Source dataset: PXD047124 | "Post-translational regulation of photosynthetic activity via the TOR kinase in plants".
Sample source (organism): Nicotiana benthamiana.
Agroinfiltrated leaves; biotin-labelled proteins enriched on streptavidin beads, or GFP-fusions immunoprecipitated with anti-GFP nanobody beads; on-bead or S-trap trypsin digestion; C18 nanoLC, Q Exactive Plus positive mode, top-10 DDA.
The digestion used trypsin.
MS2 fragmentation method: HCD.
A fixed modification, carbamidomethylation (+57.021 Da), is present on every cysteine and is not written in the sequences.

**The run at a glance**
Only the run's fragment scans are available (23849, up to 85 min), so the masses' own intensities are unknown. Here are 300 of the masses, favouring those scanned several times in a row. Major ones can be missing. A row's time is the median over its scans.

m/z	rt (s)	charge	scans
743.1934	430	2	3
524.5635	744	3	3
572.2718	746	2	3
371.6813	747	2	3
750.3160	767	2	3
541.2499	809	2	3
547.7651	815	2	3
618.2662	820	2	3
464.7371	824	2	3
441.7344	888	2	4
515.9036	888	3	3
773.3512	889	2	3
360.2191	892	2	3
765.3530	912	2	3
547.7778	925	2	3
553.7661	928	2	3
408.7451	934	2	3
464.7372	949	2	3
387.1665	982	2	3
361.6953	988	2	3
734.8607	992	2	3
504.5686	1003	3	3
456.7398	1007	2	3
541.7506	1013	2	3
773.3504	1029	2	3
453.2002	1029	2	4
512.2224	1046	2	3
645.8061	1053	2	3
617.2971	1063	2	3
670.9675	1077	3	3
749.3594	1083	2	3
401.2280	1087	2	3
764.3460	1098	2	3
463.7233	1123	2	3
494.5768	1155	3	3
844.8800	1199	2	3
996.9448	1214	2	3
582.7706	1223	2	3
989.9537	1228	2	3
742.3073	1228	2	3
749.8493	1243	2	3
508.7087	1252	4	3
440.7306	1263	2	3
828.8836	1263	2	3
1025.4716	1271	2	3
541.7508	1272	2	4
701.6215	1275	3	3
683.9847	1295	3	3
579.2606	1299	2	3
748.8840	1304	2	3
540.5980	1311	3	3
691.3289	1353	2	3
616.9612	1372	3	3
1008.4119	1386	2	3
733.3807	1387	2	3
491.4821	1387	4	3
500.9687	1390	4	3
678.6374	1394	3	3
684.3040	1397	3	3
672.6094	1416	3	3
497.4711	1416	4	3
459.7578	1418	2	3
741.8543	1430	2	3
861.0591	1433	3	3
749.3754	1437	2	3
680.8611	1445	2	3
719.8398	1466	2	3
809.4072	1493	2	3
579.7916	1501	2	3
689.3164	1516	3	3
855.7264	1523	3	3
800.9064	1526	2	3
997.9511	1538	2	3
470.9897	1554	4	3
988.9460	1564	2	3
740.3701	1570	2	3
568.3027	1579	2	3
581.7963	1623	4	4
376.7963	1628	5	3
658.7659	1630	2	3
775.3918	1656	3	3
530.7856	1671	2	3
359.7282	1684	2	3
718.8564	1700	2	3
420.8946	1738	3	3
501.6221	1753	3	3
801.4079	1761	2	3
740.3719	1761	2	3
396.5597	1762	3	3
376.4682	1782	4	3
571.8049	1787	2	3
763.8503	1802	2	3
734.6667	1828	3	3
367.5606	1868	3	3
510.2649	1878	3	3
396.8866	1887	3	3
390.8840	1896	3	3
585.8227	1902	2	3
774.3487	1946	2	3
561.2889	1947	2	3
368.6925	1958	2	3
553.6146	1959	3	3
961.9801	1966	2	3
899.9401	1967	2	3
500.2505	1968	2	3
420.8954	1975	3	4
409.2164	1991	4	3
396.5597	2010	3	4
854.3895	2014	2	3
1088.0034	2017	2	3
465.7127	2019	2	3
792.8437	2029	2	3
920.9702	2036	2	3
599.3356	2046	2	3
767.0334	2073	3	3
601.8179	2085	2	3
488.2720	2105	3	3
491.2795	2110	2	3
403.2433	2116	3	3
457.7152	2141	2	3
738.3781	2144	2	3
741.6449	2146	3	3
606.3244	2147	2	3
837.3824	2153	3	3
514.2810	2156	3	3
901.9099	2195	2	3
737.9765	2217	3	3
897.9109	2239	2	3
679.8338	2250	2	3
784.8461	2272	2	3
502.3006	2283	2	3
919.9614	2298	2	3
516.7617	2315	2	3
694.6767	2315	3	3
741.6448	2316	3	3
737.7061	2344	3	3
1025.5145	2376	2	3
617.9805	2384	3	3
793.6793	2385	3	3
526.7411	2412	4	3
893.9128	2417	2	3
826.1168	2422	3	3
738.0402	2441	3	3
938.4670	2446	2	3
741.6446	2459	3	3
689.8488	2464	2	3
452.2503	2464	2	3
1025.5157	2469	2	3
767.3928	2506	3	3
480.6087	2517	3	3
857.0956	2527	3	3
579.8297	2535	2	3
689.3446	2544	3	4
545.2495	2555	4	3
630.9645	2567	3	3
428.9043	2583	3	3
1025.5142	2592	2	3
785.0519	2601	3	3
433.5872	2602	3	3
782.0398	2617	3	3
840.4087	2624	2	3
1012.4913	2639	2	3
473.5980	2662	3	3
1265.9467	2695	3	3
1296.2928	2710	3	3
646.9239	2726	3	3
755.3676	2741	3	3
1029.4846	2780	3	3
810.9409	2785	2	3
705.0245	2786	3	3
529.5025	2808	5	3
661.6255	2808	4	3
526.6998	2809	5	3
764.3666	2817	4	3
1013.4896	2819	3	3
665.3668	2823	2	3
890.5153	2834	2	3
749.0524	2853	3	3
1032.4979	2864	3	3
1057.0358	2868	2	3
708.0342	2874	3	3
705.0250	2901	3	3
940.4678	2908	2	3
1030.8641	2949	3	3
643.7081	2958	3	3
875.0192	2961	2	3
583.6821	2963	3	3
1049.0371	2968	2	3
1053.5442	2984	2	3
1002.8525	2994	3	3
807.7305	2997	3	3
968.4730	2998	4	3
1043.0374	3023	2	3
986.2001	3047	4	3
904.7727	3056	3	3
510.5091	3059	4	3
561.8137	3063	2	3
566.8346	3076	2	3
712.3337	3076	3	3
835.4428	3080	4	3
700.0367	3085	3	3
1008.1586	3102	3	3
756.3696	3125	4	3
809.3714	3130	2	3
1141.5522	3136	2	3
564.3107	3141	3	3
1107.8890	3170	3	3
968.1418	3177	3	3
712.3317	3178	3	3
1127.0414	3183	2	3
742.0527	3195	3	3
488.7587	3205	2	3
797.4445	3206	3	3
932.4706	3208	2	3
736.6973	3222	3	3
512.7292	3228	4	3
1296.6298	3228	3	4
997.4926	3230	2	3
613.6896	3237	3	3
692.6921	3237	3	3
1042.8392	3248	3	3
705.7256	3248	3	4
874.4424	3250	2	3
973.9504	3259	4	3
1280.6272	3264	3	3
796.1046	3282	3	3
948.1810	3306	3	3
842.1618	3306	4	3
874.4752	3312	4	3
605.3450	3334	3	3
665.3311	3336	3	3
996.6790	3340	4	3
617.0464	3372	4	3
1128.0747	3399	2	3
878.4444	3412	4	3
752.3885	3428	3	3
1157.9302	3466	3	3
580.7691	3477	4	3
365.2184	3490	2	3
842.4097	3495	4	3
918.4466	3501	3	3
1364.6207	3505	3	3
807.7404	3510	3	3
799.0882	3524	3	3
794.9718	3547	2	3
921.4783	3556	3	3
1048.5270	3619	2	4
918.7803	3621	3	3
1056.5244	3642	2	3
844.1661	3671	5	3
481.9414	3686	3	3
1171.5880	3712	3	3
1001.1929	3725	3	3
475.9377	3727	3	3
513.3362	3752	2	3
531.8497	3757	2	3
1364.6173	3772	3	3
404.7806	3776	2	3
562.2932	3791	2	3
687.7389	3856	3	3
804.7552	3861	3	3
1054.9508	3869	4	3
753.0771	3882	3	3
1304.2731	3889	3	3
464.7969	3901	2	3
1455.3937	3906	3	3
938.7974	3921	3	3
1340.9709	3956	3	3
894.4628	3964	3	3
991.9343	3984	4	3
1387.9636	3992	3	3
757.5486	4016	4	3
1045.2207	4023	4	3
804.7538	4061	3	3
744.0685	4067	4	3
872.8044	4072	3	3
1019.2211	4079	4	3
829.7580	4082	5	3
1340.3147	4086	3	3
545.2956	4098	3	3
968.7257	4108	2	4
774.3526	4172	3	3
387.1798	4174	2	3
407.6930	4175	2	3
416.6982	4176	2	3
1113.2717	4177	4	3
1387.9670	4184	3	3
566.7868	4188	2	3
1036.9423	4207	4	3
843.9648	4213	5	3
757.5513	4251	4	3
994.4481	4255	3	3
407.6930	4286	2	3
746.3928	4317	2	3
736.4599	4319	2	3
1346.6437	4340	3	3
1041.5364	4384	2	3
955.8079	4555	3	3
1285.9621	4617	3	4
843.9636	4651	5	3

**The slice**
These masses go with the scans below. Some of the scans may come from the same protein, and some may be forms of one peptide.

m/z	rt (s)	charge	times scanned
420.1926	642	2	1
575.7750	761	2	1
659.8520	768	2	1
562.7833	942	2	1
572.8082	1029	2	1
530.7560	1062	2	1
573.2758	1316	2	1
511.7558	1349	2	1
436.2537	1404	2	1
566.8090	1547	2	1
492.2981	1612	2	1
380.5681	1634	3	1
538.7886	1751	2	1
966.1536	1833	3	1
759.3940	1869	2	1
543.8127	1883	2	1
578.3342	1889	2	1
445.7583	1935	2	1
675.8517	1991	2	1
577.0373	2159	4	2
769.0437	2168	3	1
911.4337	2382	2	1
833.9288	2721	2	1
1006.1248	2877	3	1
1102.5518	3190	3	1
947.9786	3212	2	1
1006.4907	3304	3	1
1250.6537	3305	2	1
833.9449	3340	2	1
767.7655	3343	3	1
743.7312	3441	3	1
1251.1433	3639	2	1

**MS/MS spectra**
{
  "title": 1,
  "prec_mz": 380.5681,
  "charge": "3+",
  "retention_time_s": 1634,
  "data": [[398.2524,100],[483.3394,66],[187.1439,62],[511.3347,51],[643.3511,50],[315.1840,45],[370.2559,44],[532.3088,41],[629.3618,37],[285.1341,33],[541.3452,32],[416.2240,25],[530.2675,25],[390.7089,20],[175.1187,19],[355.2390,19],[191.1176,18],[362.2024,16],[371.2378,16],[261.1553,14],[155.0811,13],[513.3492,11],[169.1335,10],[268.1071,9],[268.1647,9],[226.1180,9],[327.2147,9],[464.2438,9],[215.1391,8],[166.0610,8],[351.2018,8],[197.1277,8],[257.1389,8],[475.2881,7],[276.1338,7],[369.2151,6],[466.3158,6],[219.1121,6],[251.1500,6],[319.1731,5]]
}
Proposed sequence: RLGALPGLTNK
Confidence: 99%
Other possibilities: -
From: Small ribosomal subunit protein uS4c (rps4, Q3C1H5, Nicotiana sylvestris)
Fragment annotation:
- b4-NH3++, 191.1176
- y2, 261.1553
- internal LPG, 268.1647
- y6++, 315.1840
- b3, 327.2147
- y3, 362.2024
- internal PGLT, 369.2151
- a4, 370.2559
- b4, 398.2524
- y4, 475.2881
- a5, 483.3394
- b5, 511.3347
- y5, 532.3088
- y6, 629.3618

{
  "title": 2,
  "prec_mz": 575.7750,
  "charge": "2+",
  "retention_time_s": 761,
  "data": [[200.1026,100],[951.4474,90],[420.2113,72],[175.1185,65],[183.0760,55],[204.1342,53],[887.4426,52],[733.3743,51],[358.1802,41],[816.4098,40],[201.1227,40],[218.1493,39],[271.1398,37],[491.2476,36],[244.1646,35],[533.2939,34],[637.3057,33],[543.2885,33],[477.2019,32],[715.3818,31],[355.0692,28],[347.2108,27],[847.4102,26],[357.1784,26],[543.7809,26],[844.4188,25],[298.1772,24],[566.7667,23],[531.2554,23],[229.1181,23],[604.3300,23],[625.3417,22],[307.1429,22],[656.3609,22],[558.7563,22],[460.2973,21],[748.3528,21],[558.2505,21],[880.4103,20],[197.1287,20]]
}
Proposed sequence: AQAM[+15.9949]EAISEGK
Confidence: 99%
Other possibilities: -
From: FAM10 family protein At4g22670-like (LOC104231537, A0A1U7WSE2, Nicotiana sylvestris)
Fragment annotation:
- b2-NH3, 183.0760
- b2, 200.1026
- internal IS, 201.1227
- y2, 204.1342
- b3, 271.1398
- y7-H2O++, 358.1802
- y4, 420.2113
- y10-H2O++, 531.2554
- y5, 533.2939
- precursor-H2O++, 566.7667
- y6, 604.3300
- y7, 733.3743
- y8-CH4SO, 816.4098
- y8, 880.4103
- y9-CH4SO, 887.4426
- y9, 951.4474

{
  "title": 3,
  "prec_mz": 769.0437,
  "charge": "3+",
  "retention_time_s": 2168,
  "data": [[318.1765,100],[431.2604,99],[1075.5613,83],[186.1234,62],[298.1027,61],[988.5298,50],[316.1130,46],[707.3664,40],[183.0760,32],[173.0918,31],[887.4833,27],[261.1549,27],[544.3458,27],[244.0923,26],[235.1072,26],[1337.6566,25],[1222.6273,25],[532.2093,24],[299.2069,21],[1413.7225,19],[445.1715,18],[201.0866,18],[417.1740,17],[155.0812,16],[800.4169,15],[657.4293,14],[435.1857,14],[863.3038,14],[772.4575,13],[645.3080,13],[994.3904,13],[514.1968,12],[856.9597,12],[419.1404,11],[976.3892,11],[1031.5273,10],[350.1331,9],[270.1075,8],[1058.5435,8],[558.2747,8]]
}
Proposed sequence: DQADYISVPVEGPYKPAHYR
Confidence: 90%
Other possibilities: -
From: Adenosylhomocysteinase (SAHH, P68172, Nicotiana sylvestris)
Fragment annotation:
- b2, 244.0923
- b3-NH3, 298.1027
- y12++, 707.3664
- y14++, 800.4169
- y15++, 856.9597
- y12, 1413.7225

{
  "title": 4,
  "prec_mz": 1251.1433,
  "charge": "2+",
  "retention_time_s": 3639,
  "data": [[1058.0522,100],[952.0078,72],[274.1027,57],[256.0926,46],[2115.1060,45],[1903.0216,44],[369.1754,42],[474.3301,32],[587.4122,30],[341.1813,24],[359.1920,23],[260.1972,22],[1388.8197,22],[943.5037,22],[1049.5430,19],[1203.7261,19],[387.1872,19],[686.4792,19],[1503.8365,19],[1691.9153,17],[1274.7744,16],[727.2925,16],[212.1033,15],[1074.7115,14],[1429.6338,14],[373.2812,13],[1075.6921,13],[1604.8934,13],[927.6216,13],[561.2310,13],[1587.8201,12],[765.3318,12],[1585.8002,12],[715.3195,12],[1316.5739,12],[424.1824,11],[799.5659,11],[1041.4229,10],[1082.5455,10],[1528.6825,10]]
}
Proposed sequence: N[+0.9840]GTIPDPNSTDNAEFQLVLTIIK
Confidence: 95%
Other possibilities: -
From: Adenosylhomocysteinase (SAHH, P68172, Nicotiana sylvestris)
Fragment annotation:
- internal PN, 212.1033
- b3-H2O, 256.0926
- y2, 260.1972
- b3, 274.1027
- a4, 359.1920
- b4-H2O, 369.1754
- y3, 373.2812
- b4, 387.1872
- internal PDPN, 424.1824
- y4, 474.3301
- y5, 587.4122
- y6, 686.4792
- y7, 799.5659
- y8, 927.6216
- y17-NH3++, 943.5037
- y17++, 952.0078
- y19-NH3++, 1049.5430
- y19++, 1058.0522
- y9, 1074.7115
- y10, 1203.7261
- y11, 1274.7744
- y12, 1388.8197
- y13, 1503.8365
- y14, 1604.8934
- y15, 1691.9153
- y17, 1903.0216
- y19, 2115.1060

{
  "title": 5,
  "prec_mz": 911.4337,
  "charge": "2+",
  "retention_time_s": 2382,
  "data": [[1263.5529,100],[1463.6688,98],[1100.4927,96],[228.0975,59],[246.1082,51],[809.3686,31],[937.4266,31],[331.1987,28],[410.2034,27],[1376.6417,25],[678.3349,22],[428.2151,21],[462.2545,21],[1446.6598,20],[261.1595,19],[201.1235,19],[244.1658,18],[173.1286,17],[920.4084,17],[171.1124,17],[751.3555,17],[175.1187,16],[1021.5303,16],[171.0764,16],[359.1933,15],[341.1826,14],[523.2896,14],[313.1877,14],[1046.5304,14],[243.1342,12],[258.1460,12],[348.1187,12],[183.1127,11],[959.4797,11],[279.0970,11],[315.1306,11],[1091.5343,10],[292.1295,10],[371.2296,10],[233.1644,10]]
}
Proposed sequence: STGISLYYQMTDDSLK
Confidence: 75%
Other possibilities: another sequence or form 25%
Fragment annotation:
- b2-H2O, 171.0764
- internal GI, 171.1124
- internal IS-CO, 173.1286
- internal IS-H2O, 183.1127
- internal IS, 201.1235
- b3-H2O, 228.0975
- b3, 246.1082
- internal GIS, 258.1460
- internal YQ, 292.1295
- a4, 331.1987
- b4-H2O, 341.1826
- b4, 359.1933
- internal GISL, 371.2296
- b5-H2O, 428.2151
- y4, 462.2545
- y6, 678.3349
- y7, 809.3686
- y8-NH3, 920.4084
- y8, 937.4266
- y9, 1100.4927
- y10, 1263.5529
- y11, 1376.6417
- y12, 1463.6688

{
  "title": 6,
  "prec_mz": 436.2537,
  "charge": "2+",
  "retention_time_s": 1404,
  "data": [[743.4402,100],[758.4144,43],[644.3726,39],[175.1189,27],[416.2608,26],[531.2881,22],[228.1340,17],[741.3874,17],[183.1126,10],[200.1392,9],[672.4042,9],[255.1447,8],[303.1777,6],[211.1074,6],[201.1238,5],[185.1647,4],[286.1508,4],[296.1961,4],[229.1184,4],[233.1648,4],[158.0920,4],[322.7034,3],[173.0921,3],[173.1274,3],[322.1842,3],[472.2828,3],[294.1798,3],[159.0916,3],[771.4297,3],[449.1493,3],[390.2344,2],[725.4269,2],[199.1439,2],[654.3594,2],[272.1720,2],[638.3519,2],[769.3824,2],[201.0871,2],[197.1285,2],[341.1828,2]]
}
Proposed sequence: INLDIQR
Confidence: 99%
Other possibilities: -
From: Valine--tRNA ligase, mitochondrial (LOC104230233, A0A1U7X342, Nicotiana sylvestris)
Fragment annotation:
- y1-NH3, 158.0920
- y1, 175.1189
- a2, 200.1392
- internal LD-CO, 201.1238
- b2-NH3, 211.1074
- b2, 228.1340
- internal LD, 229.1184
- y2-NH3, 286.1508
- y2, 303.1777
- y3, 416.2608
- y4, 531.2881
- y5, 644.3726
- y6-NH3, 741.3874
- y6, 758.4144

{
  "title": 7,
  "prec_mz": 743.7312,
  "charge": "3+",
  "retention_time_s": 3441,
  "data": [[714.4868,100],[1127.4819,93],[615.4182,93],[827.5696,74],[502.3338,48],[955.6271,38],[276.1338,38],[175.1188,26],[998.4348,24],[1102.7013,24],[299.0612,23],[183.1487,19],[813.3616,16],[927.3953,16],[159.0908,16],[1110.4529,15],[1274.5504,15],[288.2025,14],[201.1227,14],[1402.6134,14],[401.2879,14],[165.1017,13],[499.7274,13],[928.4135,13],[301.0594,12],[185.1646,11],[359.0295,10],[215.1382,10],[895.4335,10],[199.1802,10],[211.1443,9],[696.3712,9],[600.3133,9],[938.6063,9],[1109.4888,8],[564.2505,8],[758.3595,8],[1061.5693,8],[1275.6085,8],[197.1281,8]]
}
Proposed sequence: LPDPSSTDNAEFQLVLTIIR
Confidence: 98%
Other possibilities: -
From: a variant or close relative of Adenosylhomocysteinase (SAHH, P68172, Nicotiana sylvestris)
Fragment annotation:
- y1, 175.1188
- a2, 183.1487
- internal LT-H2O, 197.1281
- b2, 211.1443
- internal LT, 215.1382
- internal FQ, 276.1338
- y2, 288.2025
- y3, 401.2879
- y4, 502.3338
- y5, 615.4182
- y6, 714.4868
- b8, 813.3616
- y7, 827.5696
- b9, 927.3953
- y8-NH3, 938.6063
- y8, 955.6271
- b10, 998.4348
- y9, 1102.7013
- b11-NH3, 1110.4529
- b11, 1127.4819
- b12, 1274.5504
- b13, 1402.6134

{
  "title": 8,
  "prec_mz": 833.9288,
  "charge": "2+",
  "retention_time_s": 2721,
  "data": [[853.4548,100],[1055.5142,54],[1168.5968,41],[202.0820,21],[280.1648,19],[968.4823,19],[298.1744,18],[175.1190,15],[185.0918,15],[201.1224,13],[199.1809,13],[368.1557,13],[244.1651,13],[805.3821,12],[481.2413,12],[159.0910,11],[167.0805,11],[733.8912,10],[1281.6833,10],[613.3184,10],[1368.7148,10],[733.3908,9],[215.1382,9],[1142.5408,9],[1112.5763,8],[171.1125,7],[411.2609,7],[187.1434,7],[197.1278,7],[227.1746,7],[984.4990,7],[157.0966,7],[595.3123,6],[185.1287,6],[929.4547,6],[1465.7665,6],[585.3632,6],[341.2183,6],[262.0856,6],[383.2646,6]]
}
Proposed sequence: SNPSILSN[+0.9840]PSLSFFR
Confidence: 99%
Other possibilities: -
From: FAM10 family protein At4g22670-like (LOC104231537, A0A1U7WSE2, Nicotiana sylvestris)
Fragment annotation:
- internal PS-CO, 157.0966
- internal PS-H2O, 167.0805
- y1, 175.1190
- internal PS, 185.0918
- internal IL-CO, 199.1809
- internal SI, 201.1224
- b2, 202.0820
- internal IL, 227.1746
- internal PSI-H2O, 280.1648
- internal PSI, 298.1744
- b4-H2O, 368.1557
- internal PSIL, 411.2609
- b5-H2O, 481.2413
- b6-NH3, 595.3123
- internal PSILSN[+0.9840], 613.3184
- y13++, 733.3908
- y13++ iso1, 733.8912
- y7, 853.4548
- y8, 968.4823
- y9, 1055.5142
- y10, 1168.5968
- y11, 1281.6833
- y12, 1368.7148
- y13, 1465.7665

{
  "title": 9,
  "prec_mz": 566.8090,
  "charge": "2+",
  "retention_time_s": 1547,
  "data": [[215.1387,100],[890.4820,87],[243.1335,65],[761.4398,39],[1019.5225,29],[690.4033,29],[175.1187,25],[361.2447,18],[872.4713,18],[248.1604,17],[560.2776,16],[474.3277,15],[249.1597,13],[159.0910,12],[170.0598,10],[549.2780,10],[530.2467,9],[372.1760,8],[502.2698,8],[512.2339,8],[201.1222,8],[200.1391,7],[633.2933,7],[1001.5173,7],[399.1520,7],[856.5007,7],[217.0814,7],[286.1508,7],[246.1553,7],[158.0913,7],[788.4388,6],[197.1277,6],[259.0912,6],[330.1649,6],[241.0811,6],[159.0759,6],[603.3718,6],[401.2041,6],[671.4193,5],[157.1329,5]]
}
Proposed sequence: LEEASELLTK
Confidence: 99%
Other possibilities: -
From: a variant or close relative of FAM10 family protein At4g22670-like (LOC104231537, A0A1U7WSE2, Nicotiana sylvestris)
Fragment annotation:
- internal AS, 159.0759
- a2, 215.1387
- internal SE, 217.0814
- internal EE-H2O, 241.0811
- b2, 243.1335
- y2, 248.1604
- internal EE, 259.0912
- internal SEL, 330.1649
- y3, 361.2447
- b3, 372.1760
- internal ASEL, 401.2041
- y4, 474.3277
- b5-H2O, 512.2339
- b5, 530.2467
- y5, 603.3718
- y6, 690.4033
- y7, 761.4398
- y8-H2O, 872.4713
- y8, 890.4820
- y9-H2O, 1001.5173
- y9, 1019.5225

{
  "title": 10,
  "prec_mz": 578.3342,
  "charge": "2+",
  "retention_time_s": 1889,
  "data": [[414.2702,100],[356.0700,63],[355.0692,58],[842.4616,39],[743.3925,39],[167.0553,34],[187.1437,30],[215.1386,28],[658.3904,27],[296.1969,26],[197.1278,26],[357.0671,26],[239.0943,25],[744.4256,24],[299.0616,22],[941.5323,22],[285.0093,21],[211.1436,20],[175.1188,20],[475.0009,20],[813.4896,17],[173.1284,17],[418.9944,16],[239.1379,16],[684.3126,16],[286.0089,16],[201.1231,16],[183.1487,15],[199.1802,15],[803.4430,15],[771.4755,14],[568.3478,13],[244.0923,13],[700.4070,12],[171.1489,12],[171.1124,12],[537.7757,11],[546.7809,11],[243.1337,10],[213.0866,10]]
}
Proposed sequence: LTVVDVDPGLK
Confidence: 90%
Other possibilities: -
From: Uncharacterized protein LOC104247352 (LOC104247352, A0A1U7YS38, Nicotiana sylvestris)
Fragment annotation:
- a2, 187.1437
- b2-H2O, 197.1278
- b2, 215.1386
- b3-H2O, 296.1969
- y4, 414.2702
- y7, 743.3925
- y8, 842.4616
- y9, 941.5323

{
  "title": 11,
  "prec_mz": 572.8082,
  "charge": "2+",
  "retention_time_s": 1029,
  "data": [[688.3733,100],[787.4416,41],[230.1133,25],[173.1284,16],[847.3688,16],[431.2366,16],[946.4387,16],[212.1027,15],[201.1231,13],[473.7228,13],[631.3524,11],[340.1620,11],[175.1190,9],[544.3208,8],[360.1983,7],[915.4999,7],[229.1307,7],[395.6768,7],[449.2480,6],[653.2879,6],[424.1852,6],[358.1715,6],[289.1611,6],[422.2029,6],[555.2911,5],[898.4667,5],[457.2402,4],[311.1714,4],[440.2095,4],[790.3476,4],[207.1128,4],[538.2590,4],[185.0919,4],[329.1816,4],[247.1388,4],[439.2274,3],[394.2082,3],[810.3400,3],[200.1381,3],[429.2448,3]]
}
Proposed sequence: GATQVGSIAAGGR
Confidence: 99%
Other possibilities: -
From: Histidine--tRNA ligase, cytoplasmic (LOC104232028, A0A1U7X183, Nicotiana sylvestris)
Fragment annotation:
- internal SI-CO, 173.1284
- y1, 175.1190
- internal SI, 201.1231
- b3-H2O, 212.1027
- b3, 230.1133
- y3, 289.1611
- internal TQV-H2O, 311.1714
- internal TQV, 329.1816
- b4-H2O, 340.1620
- b4, 358.1715
- y4, 360.1983
- a5, 429.2448
- y5, 431.2366
- b5-H2O, 439.2274
- b5-NH3, 440.2095
- y10-H2O++, 449.2480
- b5, 457.2402
- y6, 544.3208
- y7, 631.3524
- y8, 688.3733
- y9, 787.4416
- y10-NH3, 898.4667
- y10, 915.4999

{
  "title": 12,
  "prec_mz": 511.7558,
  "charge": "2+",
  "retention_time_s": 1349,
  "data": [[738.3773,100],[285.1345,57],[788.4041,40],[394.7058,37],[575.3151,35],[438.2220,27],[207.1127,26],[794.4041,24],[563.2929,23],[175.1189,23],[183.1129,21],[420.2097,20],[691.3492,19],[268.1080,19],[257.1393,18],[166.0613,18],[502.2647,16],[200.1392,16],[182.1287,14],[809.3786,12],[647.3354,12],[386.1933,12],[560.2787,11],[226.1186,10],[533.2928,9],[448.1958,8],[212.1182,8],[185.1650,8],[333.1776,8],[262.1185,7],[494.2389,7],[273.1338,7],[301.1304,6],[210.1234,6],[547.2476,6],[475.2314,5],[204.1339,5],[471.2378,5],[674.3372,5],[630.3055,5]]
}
Proposed sequence: FHYGLTER
Confidence: 99%
Other possibilities: -
From: Small ribosomal subunit protein uS4c (rps4, Q3C1H5, Nicotiana sylvestris)
Fragment annotation:
- y1, 175.1189
- a2, 257.1393
- internal HY-CO, 273.1338
- b2, 285.1345
- internal HY, 301.1304
- y7++, 438.2220
- b3, 448.1958
- internal HYGL, 471.2378
- y5, 575.3151
- y6, 738.3773

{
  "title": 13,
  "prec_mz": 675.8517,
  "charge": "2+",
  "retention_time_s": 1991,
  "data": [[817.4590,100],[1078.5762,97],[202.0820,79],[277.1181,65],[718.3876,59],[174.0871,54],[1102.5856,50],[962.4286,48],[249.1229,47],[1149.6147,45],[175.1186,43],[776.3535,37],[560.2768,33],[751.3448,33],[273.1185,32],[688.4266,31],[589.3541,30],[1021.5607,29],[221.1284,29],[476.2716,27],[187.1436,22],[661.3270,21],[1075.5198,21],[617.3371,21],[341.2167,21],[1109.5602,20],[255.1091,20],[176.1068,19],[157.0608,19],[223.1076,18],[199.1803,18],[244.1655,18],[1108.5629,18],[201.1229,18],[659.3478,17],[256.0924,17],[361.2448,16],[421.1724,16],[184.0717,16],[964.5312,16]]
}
Proposed sequence: FTGDIVTSALGNR
Confidence: 99%
Other possibilities: -
From: 1-phosphatidylinositol 4-kinase (LOC104243045, A0A1U7XWT0, Nicotiana sylvestris)
Fragment annotation:
- y1, 175.1186
- a2, 221.1284
- b2, 249.1229
- b4, 421.1724
- y6, 617.3371
- y7, 718.3876
- y8, 817.4590
- y11, 1102.5856

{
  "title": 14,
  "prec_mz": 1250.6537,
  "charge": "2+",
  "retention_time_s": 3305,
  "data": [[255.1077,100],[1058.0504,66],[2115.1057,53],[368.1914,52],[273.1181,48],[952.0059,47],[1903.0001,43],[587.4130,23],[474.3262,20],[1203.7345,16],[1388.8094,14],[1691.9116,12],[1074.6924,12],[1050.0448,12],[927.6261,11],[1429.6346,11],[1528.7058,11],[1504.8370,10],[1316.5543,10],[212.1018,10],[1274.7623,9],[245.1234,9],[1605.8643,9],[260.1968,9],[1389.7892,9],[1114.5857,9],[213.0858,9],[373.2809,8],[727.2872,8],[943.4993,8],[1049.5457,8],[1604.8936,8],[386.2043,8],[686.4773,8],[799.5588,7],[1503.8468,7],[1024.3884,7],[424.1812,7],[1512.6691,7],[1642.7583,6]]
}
Compared with scan 4, the neutral mass is about 0.98 Da lighter. The peaks in common include that scan's y12, y13, y14, y15, y17, y17++, y19 and y19++. Shifted by that mass: that scan's b3 to 273.1181, b4 to 386.2043.
Proposed sequence: NGTIPDPNSTDNAEFQLVLTIIK
Confidence: 99%
Other possibilities: -
From: Adenosylhomocysteinase (SAHH, P68172, Nicotiana sylvestris)
Fragment annotation:
- internal PN, 212.1018
- internal PD, 213.0858
- a3, 245.1234
- b3-H2O, 255.1077
- y2, 260.1968
- b3, 273.1181
- b4-H2O, 368.1914
- y3, 373.2809
- b4, 386.2043
- internal PDPN, 424.1812
- y4, 474.3262
- y5, 587.4130
- y6, 686.4773
- y7, 799.5588
- y8, 927.6261
- y17-NH3++, 943.4993
- y17++, 952.0059
- y19-NH3++, 1049.5457
- y19-NH3++ iso1, 1050.0448
- y19++, 1058.0504
- y9, 1074.6924
- y20++, 1114.5857
- y10, 1203.7345
- y11, 1274.7623
- y12, 1388.8094
- y13, 1503.8468
- y14, 1604.8936
- y15, 1691.9116
- y17, 1903.0001
- y19, 2115.1057

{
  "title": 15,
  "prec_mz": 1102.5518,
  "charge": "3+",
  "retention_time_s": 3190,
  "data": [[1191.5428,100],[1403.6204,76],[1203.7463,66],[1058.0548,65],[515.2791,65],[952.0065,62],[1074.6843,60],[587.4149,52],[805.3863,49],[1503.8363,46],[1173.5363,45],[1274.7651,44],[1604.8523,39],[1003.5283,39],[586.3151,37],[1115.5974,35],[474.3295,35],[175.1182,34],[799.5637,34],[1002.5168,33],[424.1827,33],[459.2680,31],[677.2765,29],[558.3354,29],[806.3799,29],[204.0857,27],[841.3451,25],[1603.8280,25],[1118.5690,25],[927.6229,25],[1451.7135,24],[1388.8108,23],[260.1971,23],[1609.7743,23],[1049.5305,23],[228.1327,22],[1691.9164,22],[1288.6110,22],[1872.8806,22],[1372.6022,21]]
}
Against scan 4, this peptide measures about 804.36 Da heavier. The peaks in common include that scan's y8, y10, y11, y12, y13, y15, y17++ and y19++. Shifted by that mass: that scan's b4 to 1191.5428 (b11 here).
Proposed sequence: AEEEFAKN[+0.9840]GTIPDPNSTDNAEFQLVLTIIK
Confidence: 90%
Other possibilities: -
From: Adenosylhomocysteinase (SAHH, P68172, Nicotiana sylvestris)
Fragment annotation:
- y2, 260.1971
- internal PDPN, 424.1827
- y4, 474.3295
- y5, 587.4149
- b6, 677.2765
- y7, 799.5637
- b7, 805.3863
- y8, 927.6229
- y17++, 952.0065
- y19-NH3++, 1049.5305
- y19++, 1058.0548
- y9, 1074.6843
- b11-H2O, 1173.5363
- b11, 1191.5428
- y10, 1203.7463
- y11, 1274.7651
- b12, 1288.6110
- y12, 1388.8108
- b13, 1403.6204
- y13, 1503.8363
- y15, 1691.9164

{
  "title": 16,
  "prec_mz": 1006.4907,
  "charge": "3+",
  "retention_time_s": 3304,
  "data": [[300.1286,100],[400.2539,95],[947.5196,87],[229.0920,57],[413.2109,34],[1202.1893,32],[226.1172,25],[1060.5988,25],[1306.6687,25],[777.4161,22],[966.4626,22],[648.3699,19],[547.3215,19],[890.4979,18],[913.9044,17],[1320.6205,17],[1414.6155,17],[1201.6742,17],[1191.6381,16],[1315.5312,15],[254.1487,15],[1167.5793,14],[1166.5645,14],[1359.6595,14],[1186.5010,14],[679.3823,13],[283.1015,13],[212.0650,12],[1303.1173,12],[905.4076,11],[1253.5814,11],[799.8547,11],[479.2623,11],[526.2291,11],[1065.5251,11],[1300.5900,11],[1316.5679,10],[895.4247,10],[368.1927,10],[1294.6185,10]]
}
Proposed sequence: NNAIVCNIGHFDNEIDMLGLETFPGVK
Confidence: 99%
Other possibilities: -
From: a variant or close relative of Adenosylhomocysteinase (SAHH, P68172, Nicotiana sylvestris)
Fragment annotation:
- b2-NH3, 212.0650
- b2, 229.0920
- internal PGV, 254.1487
- b3-NH3, 283.1015
- b3, 300.1286
- y4, 400.2539
- b4, 413.2109
- y5, 547.3215
- y6, 648.3699
- y7, 777.4161
- b14++, 799.8547
- y8, 890.4979
- b16++, 913.9044
- y9, 947.5196
- y10, 1060.5988
- y11, 1191.6381
- y22++, 1253.5814
- b23-H2O++, 1300.5900
- y23++, 1303.1173
- y12, 1306.6687
- y24++, 1359.6595

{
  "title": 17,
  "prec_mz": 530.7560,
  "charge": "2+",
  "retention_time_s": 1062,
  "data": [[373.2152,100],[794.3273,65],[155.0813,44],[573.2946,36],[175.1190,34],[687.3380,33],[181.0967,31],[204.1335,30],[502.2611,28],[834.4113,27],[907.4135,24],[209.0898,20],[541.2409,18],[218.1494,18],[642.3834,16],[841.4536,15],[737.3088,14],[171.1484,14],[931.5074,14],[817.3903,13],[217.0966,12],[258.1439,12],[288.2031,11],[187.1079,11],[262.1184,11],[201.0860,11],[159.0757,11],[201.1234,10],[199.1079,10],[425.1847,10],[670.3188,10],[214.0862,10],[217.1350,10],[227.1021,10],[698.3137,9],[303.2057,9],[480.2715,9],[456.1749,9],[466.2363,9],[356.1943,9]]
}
Proposed sequence: EPFNAEPTR
Confidence: 99%
Other possibilities: -
From: Sulfite oxidase (LOC104232992, A0A1U7X1B1, Nicotiana sylvestris)
Fragment annotation:
- y1, 175.1190
- a2, 199.1079
- internal AE, 201.0860
- b2-H2O, 209.0898
- b2, 227.1021
- internal FN, 262.1184
- y3-NH3, 356.1943
- y3, 373.2152
- y8++, 466.2363
- y4, 502.2611
- b5-H2O, 541.2409
- y5, 573.2946
- y6-NH3, 670.3188
- y6, 687.3380
- y7-NH3, 817.3903
- y7, 834.4113

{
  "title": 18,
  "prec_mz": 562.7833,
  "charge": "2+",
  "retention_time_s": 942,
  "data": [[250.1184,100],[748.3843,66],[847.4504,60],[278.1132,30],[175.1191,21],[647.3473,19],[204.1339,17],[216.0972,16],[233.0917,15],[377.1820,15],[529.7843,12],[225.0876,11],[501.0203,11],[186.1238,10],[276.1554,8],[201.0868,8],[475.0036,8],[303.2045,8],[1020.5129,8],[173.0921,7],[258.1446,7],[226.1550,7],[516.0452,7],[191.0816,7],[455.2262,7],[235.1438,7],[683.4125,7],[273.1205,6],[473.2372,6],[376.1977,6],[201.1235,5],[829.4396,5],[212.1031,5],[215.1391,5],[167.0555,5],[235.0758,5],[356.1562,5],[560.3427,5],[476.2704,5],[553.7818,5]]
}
Proposed sequence: NYVTGNTVEK
Confidence: 99%
Other possibilities: -
From: Uncharacterized protein LOC104247352 (LOC104247352, A0A1U7YS38, Nicotiana sylvestris)
Fragment annotation:
- internal VT, 201.1235
- internal NT, 216.0972
- a2, 250.1184
- y2-H2O, 258.1446
- internal TGN, 273.1205
- y2, 276.1554
- b2, 278.1132
- b3, 377.1820
- y4, 476.2704
- precursor-H2O++, 553.7818
- y7, 748.3843
- y8-H2O, 829.4396
- y8, 847.4504

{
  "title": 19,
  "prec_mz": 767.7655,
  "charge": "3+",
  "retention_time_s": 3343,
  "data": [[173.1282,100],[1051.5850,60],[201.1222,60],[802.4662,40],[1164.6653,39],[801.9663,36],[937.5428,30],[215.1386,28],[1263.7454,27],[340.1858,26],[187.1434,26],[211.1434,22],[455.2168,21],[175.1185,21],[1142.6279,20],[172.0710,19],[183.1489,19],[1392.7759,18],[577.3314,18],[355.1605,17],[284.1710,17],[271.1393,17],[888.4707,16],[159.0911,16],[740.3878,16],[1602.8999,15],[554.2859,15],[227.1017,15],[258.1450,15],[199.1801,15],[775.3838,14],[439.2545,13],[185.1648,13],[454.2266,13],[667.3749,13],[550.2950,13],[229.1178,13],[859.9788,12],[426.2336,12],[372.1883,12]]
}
Proposed sequence: SLGNVIDPLEVINGIELAGLHK
Confidence: 90%
Other possibilities: -
From: Valine--tRNA ligase, mitochondrial (LOC104230233, A0A1U7X342, Nicotiana sylvestris)
Fragment annotation:
- internal GN, 172.0710
- a2, 173.1282
- internal PL-CO, 183.1489
- b2, 201.1222
- internal PL, 211.1434
- internal ID, 229.1178
- b3, 258.1450
- internal GNV, 271.1393
- y2, 284.1710
- internal PLE, 340.1858
- b4-NH3, 355.1605
- b4, 372.1883
- internal IDPL, 439.2545
- b5-NH3, 454.2266
- y15++, 801.9663
- y15++ iso1, 802.4662
- y9, 937.5428
- y10, 1051.5850
- y11, 1164.6653
- y12, 1263.7454
- y13, 1392.7759
- y15, 1602.8999

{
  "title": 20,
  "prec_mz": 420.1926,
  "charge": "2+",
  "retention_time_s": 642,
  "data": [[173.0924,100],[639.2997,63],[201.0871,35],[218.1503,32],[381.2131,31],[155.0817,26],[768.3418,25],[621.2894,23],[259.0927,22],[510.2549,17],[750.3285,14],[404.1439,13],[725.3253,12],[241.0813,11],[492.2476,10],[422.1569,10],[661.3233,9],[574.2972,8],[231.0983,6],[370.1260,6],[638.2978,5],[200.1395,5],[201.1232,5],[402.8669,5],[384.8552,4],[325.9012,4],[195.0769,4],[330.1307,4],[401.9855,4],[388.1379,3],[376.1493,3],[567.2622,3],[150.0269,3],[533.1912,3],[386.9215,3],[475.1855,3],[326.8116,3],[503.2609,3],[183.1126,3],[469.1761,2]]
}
Proposed sequence: AEEEYAK
Confidence: 99%
Other possibilities: -
From: a variant or close relative of Adenosylhomocysteinase (SAHH, P68172, Nicotiana sylvestris)
Fragment annotation:
- a2, 173.0924
- y2-H2O, 200.1395
- b2, 201.0871
- y2-NH3, 201.1232
- y2, 218.1503
- internal EE-CO, 231.0983
- internal EE-H2O, 241.0813
- internal EE, 259.0927
- b3, 330.1307
- internal EEE-H2O, 370.1260
- y3, 381.2131
- internal EEE, 388.1379
- internal EEY-H2O, 404.1439
- internal EEY, 422.1569
- y4-H2O, 492.2476
- y4, 510.2549
- y5-H2O, 621.2894
- y5, 639.2997
- y6-H2O, 750.3285
- y6, 768.3418

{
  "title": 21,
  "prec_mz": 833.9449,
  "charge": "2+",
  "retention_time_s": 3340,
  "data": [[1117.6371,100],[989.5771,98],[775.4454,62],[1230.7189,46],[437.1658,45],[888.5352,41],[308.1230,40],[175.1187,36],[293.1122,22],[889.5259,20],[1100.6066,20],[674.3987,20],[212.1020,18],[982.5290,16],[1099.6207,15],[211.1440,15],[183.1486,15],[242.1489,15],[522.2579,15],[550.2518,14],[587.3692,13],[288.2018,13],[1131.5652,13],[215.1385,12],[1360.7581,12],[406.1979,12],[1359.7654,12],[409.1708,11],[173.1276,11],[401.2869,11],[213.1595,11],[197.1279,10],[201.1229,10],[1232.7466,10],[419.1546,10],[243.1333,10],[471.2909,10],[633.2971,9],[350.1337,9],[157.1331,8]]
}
Proposed sequence: SGYELQTLTSWLLR
Confidence: 99%
Other possibilities: -
From: fructose-bisphosphatase (LOC104232283, A0A1U7WV18, Nicotiana sylvestris)
Fragment annotation:
- y1, 175.1187
- internal TL-H2O, 197.1279
- internal TL, 215.1385
- internal LQ, 242.1489
- internal EL, 243.1333
- y2, 288.2018
- internal YE, 293.1122
- b3, 308.1230
- internal GYE, 350.1337
- y3, 401.2869
- internal YEL, 406.1979
- a4, 409.1708
- b4-H2O, 419.1546
- b4, 437.1658
- a5, 522.2579
- b5, 550.2518
- y4, 587.3692
- y5, 674.3987
- y6, 775.4454
- y7, 888.5352
- y8, 989.5771
- y9-H2O, 1099.6207
- y9-NH3, 1100.6066
- y9, 1117.6371
- y10, 1230.7189
- y11, 1359.7654
- y11 iso1, 1360.7581

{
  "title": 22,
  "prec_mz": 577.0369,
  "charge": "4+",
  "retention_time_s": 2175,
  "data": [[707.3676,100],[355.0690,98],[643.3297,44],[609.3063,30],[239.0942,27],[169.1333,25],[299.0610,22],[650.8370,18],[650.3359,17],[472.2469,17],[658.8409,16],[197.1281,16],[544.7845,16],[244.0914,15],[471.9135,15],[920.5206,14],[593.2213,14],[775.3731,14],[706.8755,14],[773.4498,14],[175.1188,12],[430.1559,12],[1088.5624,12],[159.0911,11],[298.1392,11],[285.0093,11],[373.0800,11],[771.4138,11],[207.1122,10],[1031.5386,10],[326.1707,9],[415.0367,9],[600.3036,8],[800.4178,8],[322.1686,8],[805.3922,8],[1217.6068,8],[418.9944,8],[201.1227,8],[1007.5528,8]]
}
The same neutral mass as scan 3, at another charge and at about the same time. Shared peaks include that scan's b2, y12++ and y14++.
Proposed sequence: DQADYISVPVEGPYKPAHYR
Confidence: 99%
Other possibilities: -
From: Adenosylhomocysteinase (SAHH, P68172, Nicotiana sylvestris)
Fragment annotation:
- internal VP-CO, 169.1333
- y1, 175.1188
- internal VP, 197.1281
- internal IS, 201.1227
- b2, 244.0914
- y5++, 322.1686
- internal PVE, 326.1707
- b4, 430.1559
- y12+++, 471.9135
- y12+++ iso1, 472.2469
- y9++, 544.7845
- b5, 593.2213
- y10-H2O++, 600.3036
- y10++, 609.3063
- y5, 643.3297
- y11++, 658.8409
- y12++, 707.3676
- y14++, 800.4178
- y8, 1031.5386
- y9, 1088.5624
- y10, 1217.6068

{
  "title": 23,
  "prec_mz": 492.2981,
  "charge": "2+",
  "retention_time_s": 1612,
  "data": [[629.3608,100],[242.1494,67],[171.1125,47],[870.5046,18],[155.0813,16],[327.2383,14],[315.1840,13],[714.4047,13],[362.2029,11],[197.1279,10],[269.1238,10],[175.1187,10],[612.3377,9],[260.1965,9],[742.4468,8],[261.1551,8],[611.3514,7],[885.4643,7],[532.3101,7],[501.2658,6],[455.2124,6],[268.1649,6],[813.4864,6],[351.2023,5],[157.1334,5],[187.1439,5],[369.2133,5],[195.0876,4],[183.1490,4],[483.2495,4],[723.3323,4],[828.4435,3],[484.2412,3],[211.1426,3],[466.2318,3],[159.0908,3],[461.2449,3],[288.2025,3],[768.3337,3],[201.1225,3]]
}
Against scan 1, this peptide measures about 156.10 Da lighter. The peaks in common include that scan's y2, y3, y5, y6 and y6++. Moved by the same mass: that scan's b3 to 171.1125 (b2 here), b4 to 242.1494 (b3 here).
Proposed sequence: LGALPGLTNK
Confidence: 99%
Other possibilities: -
From: Small ribosomal subunit protein uS4c (rps4, Q3C1H5, Nicotiana sylvestris)
Fragment annotation:
- internal PG, 155.0813
- b2, 171.1125
- internal LP-CO, 183.1490
- internal LP, 211.1426
- b3, 242.1494
- y2, 261.1551
- internal LPG, 268.1649
- y6++, 315.1840
- y3, 362.2029
- internal PGLT, 369.2133
- y5, 532.3101
- y6-H2O, 611.3514
- y6-NH3, 612.3377
- y6, 629.3608
- y7, 742.4468
- y8, 813.4864
- y9, 870.5046

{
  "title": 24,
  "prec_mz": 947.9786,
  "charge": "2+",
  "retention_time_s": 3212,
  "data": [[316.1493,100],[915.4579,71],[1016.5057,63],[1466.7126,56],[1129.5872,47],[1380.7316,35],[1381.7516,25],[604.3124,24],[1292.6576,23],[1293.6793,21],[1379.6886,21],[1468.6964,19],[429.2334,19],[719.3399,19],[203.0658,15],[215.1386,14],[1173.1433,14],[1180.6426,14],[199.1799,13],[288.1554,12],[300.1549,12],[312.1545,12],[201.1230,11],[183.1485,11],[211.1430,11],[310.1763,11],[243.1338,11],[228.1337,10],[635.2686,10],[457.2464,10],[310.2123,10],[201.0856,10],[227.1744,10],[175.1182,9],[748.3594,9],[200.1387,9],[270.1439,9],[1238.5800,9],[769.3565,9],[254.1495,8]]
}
Proposed sequence: SDLISSYITPVDFFYK
Confidence: 99%
Other possibilities: -
From: Sulfite oxidase (LOC104232992, A0A1U7X1B1, Nicotiana sylvestris)
Fragment annotation:
- internal LI-CO, 199.1799
- internal IS, 201.1230
- b2, 203.0658
- internal IT, 215.1386
- internal LI, 227.1744
- a3, 288.1554
- y2, 310.1763
- internal PVD, 312.1545
- b3, 316.1493
- b4, 429.2334
- y3, 457.2464
- y4, 604.3124
- y5, 719.3399
- b7-H2O, 748.3594
- internal PVDFFY, 769.3565
- y7, 915.4579
- y8, 1016.5057
- y9, 1129.5872
- y10, 1292.6576
- y11, 1379.6886
- y12, 1466.7126

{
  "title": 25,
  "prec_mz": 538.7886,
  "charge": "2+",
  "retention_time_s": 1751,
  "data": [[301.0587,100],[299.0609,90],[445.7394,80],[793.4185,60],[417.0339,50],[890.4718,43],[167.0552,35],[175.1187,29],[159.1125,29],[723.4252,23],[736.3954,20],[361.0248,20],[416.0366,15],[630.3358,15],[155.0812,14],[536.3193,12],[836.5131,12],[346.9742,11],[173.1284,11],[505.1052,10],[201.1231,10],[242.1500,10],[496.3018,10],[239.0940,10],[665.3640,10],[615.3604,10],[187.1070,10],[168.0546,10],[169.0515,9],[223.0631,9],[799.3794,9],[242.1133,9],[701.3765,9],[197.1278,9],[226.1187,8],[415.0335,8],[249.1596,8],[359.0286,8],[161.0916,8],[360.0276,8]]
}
Proposed sequence: SVPGAETFLR
Confidence: 99%
Other possibilities: -
From: 7-deoxyloganetic acid glucosyltransferase (LOC107783636, A0A1S3Z7D3, Nicotiana tabacum)
Fragment annotation:
- a2, 159.1125
- y1, 175.1187
- b2, 187.1070
- internal PGA, 226.1187
- y8++, 445.7394
- y4, 536.3193
- y5, 665.3640
- y6, 736.3954
- y7, 793.4185
- y8, 890.4718

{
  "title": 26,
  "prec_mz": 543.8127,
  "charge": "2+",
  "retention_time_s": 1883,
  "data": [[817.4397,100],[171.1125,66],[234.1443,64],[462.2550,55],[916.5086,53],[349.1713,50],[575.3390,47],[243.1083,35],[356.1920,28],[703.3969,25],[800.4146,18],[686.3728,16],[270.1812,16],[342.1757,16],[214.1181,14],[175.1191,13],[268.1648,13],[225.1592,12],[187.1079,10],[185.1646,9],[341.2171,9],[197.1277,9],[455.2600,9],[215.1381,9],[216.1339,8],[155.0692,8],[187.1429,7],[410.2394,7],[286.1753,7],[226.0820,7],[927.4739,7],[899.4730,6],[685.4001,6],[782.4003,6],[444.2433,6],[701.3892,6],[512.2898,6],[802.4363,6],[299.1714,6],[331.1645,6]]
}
Proposed sequence: GLVNQIIDSK
Confidence: 99%
Other possibilities: -
From: Small ribosomal subunit protein uS4c (rps4, Q3C1H5, Nicotiana sylvestris)
Fragment annotation:
- b2, 171.1125
- internal VN, 214.1181
- y2-H2O, 216.1339
- y2, 234.1443
- internal NQ, 243.1083
- b3, 270.1812
- y3-H2O, 331.1645
- internal VNQ, 342.1757
- y3, 349.1713
- internal NQI, 356.1920
- y4-H2O, 444.2433
- internal LVNQ, 455.2600
- y4, 462.2550
- y5, 575.3390
- y6-NH3, 686.3728
- y6, 703.3969
- y7-NH3, 800.4146
- y7, 817.4397
- y8, 916.5086

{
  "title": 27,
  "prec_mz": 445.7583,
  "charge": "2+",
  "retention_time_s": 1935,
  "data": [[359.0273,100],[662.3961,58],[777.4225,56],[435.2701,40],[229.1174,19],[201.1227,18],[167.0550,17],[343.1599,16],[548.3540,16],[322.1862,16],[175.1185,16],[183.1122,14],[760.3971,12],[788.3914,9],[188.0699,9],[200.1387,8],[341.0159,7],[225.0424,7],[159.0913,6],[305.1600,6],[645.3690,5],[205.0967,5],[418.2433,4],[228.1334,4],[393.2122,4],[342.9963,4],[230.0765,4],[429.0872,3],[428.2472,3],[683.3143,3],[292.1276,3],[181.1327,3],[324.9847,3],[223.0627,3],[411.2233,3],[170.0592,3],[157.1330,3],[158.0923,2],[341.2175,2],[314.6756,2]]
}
Proposed sequence: LDNILFR
Confidence: 99%
Other possibilities: -
From: Small ribosomal subunit protein uS4c (rps4, Q3C1H5, Nicotiana sylvestris)
Fragment annotation:
- y1-NH3, 158.0923
- y1, 175.1185
- internal NI-CO, 200.1387
- a2, 201.1227
- internal NI, 228.1334
- b2, 229.1174
- internal DN, 230.0765
- y2-NH3, 305.1600
- y2, 322.1862
- internal NIL, 341.2175
- b3, 343.1599
- y3-NH3, 418.2433
- y3, 435.2701
- y4, 548.3540
- y5-NH3, 645.3690
- y5, 662.3961
- y6-NH3, 760.3971
- y6, 777.4225

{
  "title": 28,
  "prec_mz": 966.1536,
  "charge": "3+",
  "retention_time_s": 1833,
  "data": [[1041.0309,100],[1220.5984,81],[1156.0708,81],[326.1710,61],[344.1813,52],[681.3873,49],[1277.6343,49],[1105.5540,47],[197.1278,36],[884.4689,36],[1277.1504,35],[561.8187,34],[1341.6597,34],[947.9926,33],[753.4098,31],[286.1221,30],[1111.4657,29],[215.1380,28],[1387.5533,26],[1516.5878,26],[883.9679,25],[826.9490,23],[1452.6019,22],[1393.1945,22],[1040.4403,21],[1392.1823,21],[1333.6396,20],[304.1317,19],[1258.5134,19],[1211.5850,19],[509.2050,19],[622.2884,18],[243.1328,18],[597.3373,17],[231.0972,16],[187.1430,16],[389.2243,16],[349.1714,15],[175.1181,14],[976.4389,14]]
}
Proposed sequence: ITEIETEGEQNFGSPAAPVQERPIQR
Confidence: 99%
Other possibilities: -
From: Peroxisomal membrane protein PEX14 (LOC107766911, A0A1S3XMX0, Nicotiana tabacum)
Fragment annotation:
- y1, 175.1181
- a2, 187.1430
- b2-H2O, 197.1278
- b2, 215.1380
- internal TE, 231.0972
- internal EI, 243.1328
- b3-H2O, 326.1710
- b3, 344.1813
- y9++, 561.8187
- y10++, 597.3373
- y12++, 681.3873
- y14++, 753.4098
- y15++, 826.9490
- y16++, 883.9679
- y16++ iso1, 884.4689
- y17++, 947.9926
- y19++, 1041.0309
- y20++, 1105.5540
- y21++, 1156.0708
- y22-H2O++, 1211.5850
- y22++, 1220.5984
- y23++, 1277.1504
- y24++, 1341.6597
- y25++, 1392.1823
Further peaks fit a co-eluting peptide: MTAIEEM[+15.9949]AGM[+15.9949]DVLCSDK (2+, m/z 966.91): b3 304.1317, y3 349.1714, y4 509.2050, y5 622.2884, y9 1040.4403, y11 1258.5134, y12 1387.5533, y13 1516.5878

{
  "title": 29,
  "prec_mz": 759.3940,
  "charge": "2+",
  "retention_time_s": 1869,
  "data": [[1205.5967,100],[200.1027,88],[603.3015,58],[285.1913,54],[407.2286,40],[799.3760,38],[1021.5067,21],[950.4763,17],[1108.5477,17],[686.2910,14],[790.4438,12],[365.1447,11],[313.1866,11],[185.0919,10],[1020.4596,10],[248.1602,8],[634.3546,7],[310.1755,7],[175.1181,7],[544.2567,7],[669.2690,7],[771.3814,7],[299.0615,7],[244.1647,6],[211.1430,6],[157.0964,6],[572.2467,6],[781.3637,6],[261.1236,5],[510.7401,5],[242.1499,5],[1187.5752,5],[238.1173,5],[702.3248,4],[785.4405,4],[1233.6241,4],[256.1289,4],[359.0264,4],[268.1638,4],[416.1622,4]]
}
Proposed sequence: AAGLPSACGVNIPYK
Confidence: 99%
Other possibilities: -
From: Non-specific lipid-transfer protein (LOC104216445, A0A1U7VQZ7, Nicotiana sylvestris)
Fragment annotation:
- internal GV, 157.0964
- internal PS, 185.0919
- b3, 200.1027
- internal LP, 211.1430
- internal PSA-H2O, 238.1173
- internal AGL, 242.1499
- internal PSA, 256.1289
- internal PY, 261.1236
- internal GLP, 268.1638
- a4, 285.1913
- y2, 310.1755
- b4, 313.1866
- y3, 407.2286
- internal PSAC, 416.1622
- internal PSACGV, 572.2467
- y11++, 603.3015
- y5, 634.3546
- y7, 790.4438
- y8, 950.4763
- y9, 1021.5067
- y10, 1108.5477
- y11-H2O, 1187.5752
- y11, 1205.5967

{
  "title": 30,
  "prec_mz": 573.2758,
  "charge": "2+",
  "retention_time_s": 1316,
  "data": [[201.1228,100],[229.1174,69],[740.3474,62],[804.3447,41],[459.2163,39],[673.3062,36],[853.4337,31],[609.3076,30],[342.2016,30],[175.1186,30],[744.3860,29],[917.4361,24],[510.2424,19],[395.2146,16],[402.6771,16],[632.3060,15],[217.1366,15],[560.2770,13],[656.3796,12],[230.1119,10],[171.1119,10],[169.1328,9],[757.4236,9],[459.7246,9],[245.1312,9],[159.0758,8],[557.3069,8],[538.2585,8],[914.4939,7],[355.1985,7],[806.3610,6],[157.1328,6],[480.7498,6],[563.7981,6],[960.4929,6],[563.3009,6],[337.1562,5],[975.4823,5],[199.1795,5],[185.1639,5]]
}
Proposed sequence: DIIMVDHM[+15.9949]R
Confidence: 99%
Other possibilities: -
From: Adenosylhomocysteinase (SAHH, P68172, Nicotiana sylvestris)
Fragment annotation:
- y1, 175.1186
- a2, 201.1228
- internal IM-CO, 217.1366
- b2, 229.1174
- internal IM, 245.1312
- y5++, 337.1562
- b3, 342.2016
- y3-CH4SO, 395.2146
- y6++, 402.6771
- y3, 459.2163
- y4-CH4SO, 510.2424
- y5-CH4SO, 609.3076
- y5, 673.3062
- y6-CH4SO, 740.3474
- y6, 804.3447
- y7-CH4SO, 853.4337
- y7, 917.4361

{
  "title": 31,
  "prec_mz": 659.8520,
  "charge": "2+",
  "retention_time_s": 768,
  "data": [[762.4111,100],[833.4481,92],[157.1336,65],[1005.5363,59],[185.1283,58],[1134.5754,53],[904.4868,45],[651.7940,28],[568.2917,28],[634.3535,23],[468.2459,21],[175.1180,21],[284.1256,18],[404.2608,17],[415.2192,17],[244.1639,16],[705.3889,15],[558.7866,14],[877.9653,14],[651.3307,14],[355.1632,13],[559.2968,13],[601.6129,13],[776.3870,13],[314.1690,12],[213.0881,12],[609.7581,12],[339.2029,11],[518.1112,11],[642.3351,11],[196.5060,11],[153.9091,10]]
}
Proposed sequence: AIETAAGATETRK
Confidence: 99%
Other possibilities: -
From: fructose-bisphosphatase (LOC104232283, A0A1U7WV18, Nicotiana sylvestris)
Fragment annotation:
- a2, 157.1336
- b2, 185.1283
- b3, 314.1690
- y3, 404.2608
- b4, 415.2192
- b5-H2O, 468.2459
- y11-H2O++, 558.7866
- y5, 634.3535
- y6, 705.3889
- y7, 762.4111
- y8, 833.4481
- y9, 904.4868
- y10, 1005.5363
- y11, 1134.5754

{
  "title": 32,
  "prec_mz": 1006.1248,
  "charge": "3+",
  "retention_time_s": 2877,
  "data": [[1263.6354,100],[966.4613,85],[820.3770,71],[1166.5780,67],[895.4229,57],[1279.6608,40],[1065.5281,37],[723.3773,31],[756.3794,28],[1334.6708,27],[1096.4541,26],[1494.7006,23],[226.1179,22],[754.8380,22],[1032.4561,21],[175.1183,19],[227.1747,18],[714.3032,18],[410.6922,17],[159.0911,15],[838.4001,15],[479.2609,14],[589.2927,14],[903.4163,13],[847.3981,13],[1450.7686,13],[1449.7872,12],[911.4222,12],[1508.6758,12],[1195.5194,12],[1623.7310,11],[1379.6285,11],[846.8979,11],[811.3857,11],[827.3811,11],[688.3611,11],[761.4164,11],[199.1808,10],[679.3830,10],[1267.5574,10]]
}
Proposed sequence: DM[+15.9949]SQADFGRLEIELAEVEM[+31.9898]PGLMACR
Confidence: 25%
Other possibilities: DM[+15.9949]SQADFGRLEIELAEVEMPGLM[+31.9898]ACR 15%; another sequence or form 60%
From: Adenosylhomocysteinase (SAHH, P68172, Nicotiana sylvestris), if the peptide is right
Fragment annotation, assuming the first:
- y1, 175.1183
- b13++, 754.8380
- b14++, 811.3857
- b15-NH3++, 838.4001
- b15++, 846.8979
- b15++ iso1, 847.3981
- b16++, 911.4222
- y9, 1096.4541
- y10, 1195.5194
- b12, 1379.6285
- b13, 1508.6758

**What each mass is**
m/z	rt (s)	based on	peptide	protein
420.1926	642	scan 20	AEEEYAK	a variant or close relative of SAHH
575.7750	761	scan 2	AQAM[+15.9949]EAISEGK	FAM10 family protein At4g22670-like (A0A1U7WSE2)
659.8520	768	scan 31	AIETAAGATETRK	fructose-bisphosphatase (A0A1U7WV18)
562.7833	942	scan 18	NYVTGNTVEK	Uncharacterized protein LOC104247352 (A0A1U7YS38)
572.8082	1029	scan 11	GATQVGSIAAGGR	Histidine--tRNA ligase, cytoplasmic (A0A1U7X183)
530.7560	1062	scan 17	EPFNAEPTR	Sulfite oxidase (A0A1U7X1B1)
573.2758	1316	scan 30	DIIMVDHM[+15.9949]R	SAHH
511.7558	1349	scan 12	FHYGLTER	rps4
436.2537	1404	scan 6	INLDIQR	Valine--tRNA ligase, mitochondrial (A0A1U7X342)
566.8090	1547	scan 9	LEEASELLTK	a variant or close relative of FAM10 family protein At4g22670-like (A0A1U7WSE2)
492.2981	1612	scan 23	LGALPGLTNK	rps4
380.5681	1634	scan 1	RLGALPGLTNK	rps4
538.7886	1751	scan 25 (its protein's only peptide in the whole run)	SVPGAETFLR	7-deoxyloganetic acid glucosyltransferase (A0A1S3Z7D3) (rests on one peptide)
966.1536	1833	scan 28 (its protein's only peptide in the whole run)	ITEIETEGEQNFGSPAAPVQERPIQR	Peroxisomal membrane protein PEX14 (A0A1S3XMX0) (rests on one peptide)
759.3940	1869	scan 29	AAGLPSACGVNIPYK	Non-specific lipid-transfer protein (A0A1U7VQZ7)
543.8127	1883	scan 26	GLVNQIIDSK	rps4
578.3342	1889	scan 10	LTVVDVDPGLK	Uncharacterized protein LOC104247352 (A0A1U7YS38)
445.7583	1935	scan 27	LDNILFR	rps4
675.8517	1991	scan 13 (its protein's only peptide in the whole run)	FTGDIVTSALGNR	1-phosphatidylinositol 4-kinase (A0A1U7XWT0) (rests on one peptide)
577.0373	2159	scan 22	DQADYISVPVEGPYKPAHYR	SAHH
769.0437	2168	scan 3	DQADYISVPVEGPYKPAHYR	SAHH
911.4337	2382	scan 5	STGISLYYQMTDDSLK (uncertain)	-
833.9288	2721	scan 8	SNPSILSN[+0.9840]PSLSFFR	FAM10 family protein At4g22670-like (A0A1U7WSE2)
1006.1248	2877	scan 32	DM[+15.9949]SQADFGRLEIELAEVEM[+31.9898]PGLMACR (only a guess)	SAHH, if the peptide is right
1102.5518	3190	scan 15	AEEEFAKN[+0.9840]GTIPDPNSTDNAEFQLVLTIIK	SAHH
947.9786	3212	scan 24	SDLISSYITPVDFFYK	Sulfite oxidase (A0A1U7X1B1)
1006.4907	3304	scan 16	NNAIVCNIGHFDNEIDMLGLETFPGVK	a variant or close relative of SAHH
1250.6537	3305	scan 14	NGTIPDPNSTDNAEFQLVLTIIK	SAHH
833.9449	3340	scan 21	SGYELQTLTSWLLR	fructose-bisphosphatase (A0A1U7WV18)
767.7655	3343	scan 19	SLGNVIDPLEVINGIELAGLHK	Valine--tRNA ligase, mitochondrial (A0A1U7X342)
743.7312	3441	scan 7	LPDPSSTDNAEFQLVLTIIR	a variant or close relative of SAHH
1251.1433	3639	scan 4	N[+0.9840]GTIPDPNSTDNAEFQLVLTIIK	SAHH

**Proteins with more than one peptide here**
- Scans 1, 12, 23, 26 and 27: 5 peptides of Small ribosomal subunit protein uS4c (rps4, Q3C1H5, Nicotiana sylvestris). These scans cover residues 14-24, 56-63, 91-97 and 173-182 of its 201 residues.
- Scans 2, 8 and 9: 3 peptides of FAM10 family protein At4g22670-like (LOC104231537, A0A1U7WSE2, Nicotiana sylvestris) or of its close relatives.
- Scans 3, 4, 7, 14, 15, 16, 20, 22 and 30: 7 peptides of Adenosylhomocysteinase (SAHH, P68172, Nicotiana sylvestris) or of its close relatives. Scan 32 may belong here too.
- Scans 6 and 19: 2 peptides of Valine--tRNA ligase, mitochondrial (LOC104230233, A0A1U7X342, Nicotiana sylvestris). These scans cover residues 672-693 and 742-748 of its 1078 residues.
- Scans 10 and 18: 2 peptides of Uncharacterized protein LOC104247352 (LOC104247352, A0A1U7YS38, Nicotiana sylvestris). These scans cover residues 93-102 and 181-191 of its 238 residues.
- Scans 17 and 24: 2 peptides of Sulfite oxidase (LOC104232992, A0A1U7X1B1, Nicotiana sylvestris). These scans cover residues 26-50 of its 393 residues.
- Scans 21 and 31: 2 peptides of fructose-bisphosphatase (LOC104232283, A0A1U7WV18, Nicotiana sylvestris). These scans cover residues 56-68 and 70-83 of its 410 residues.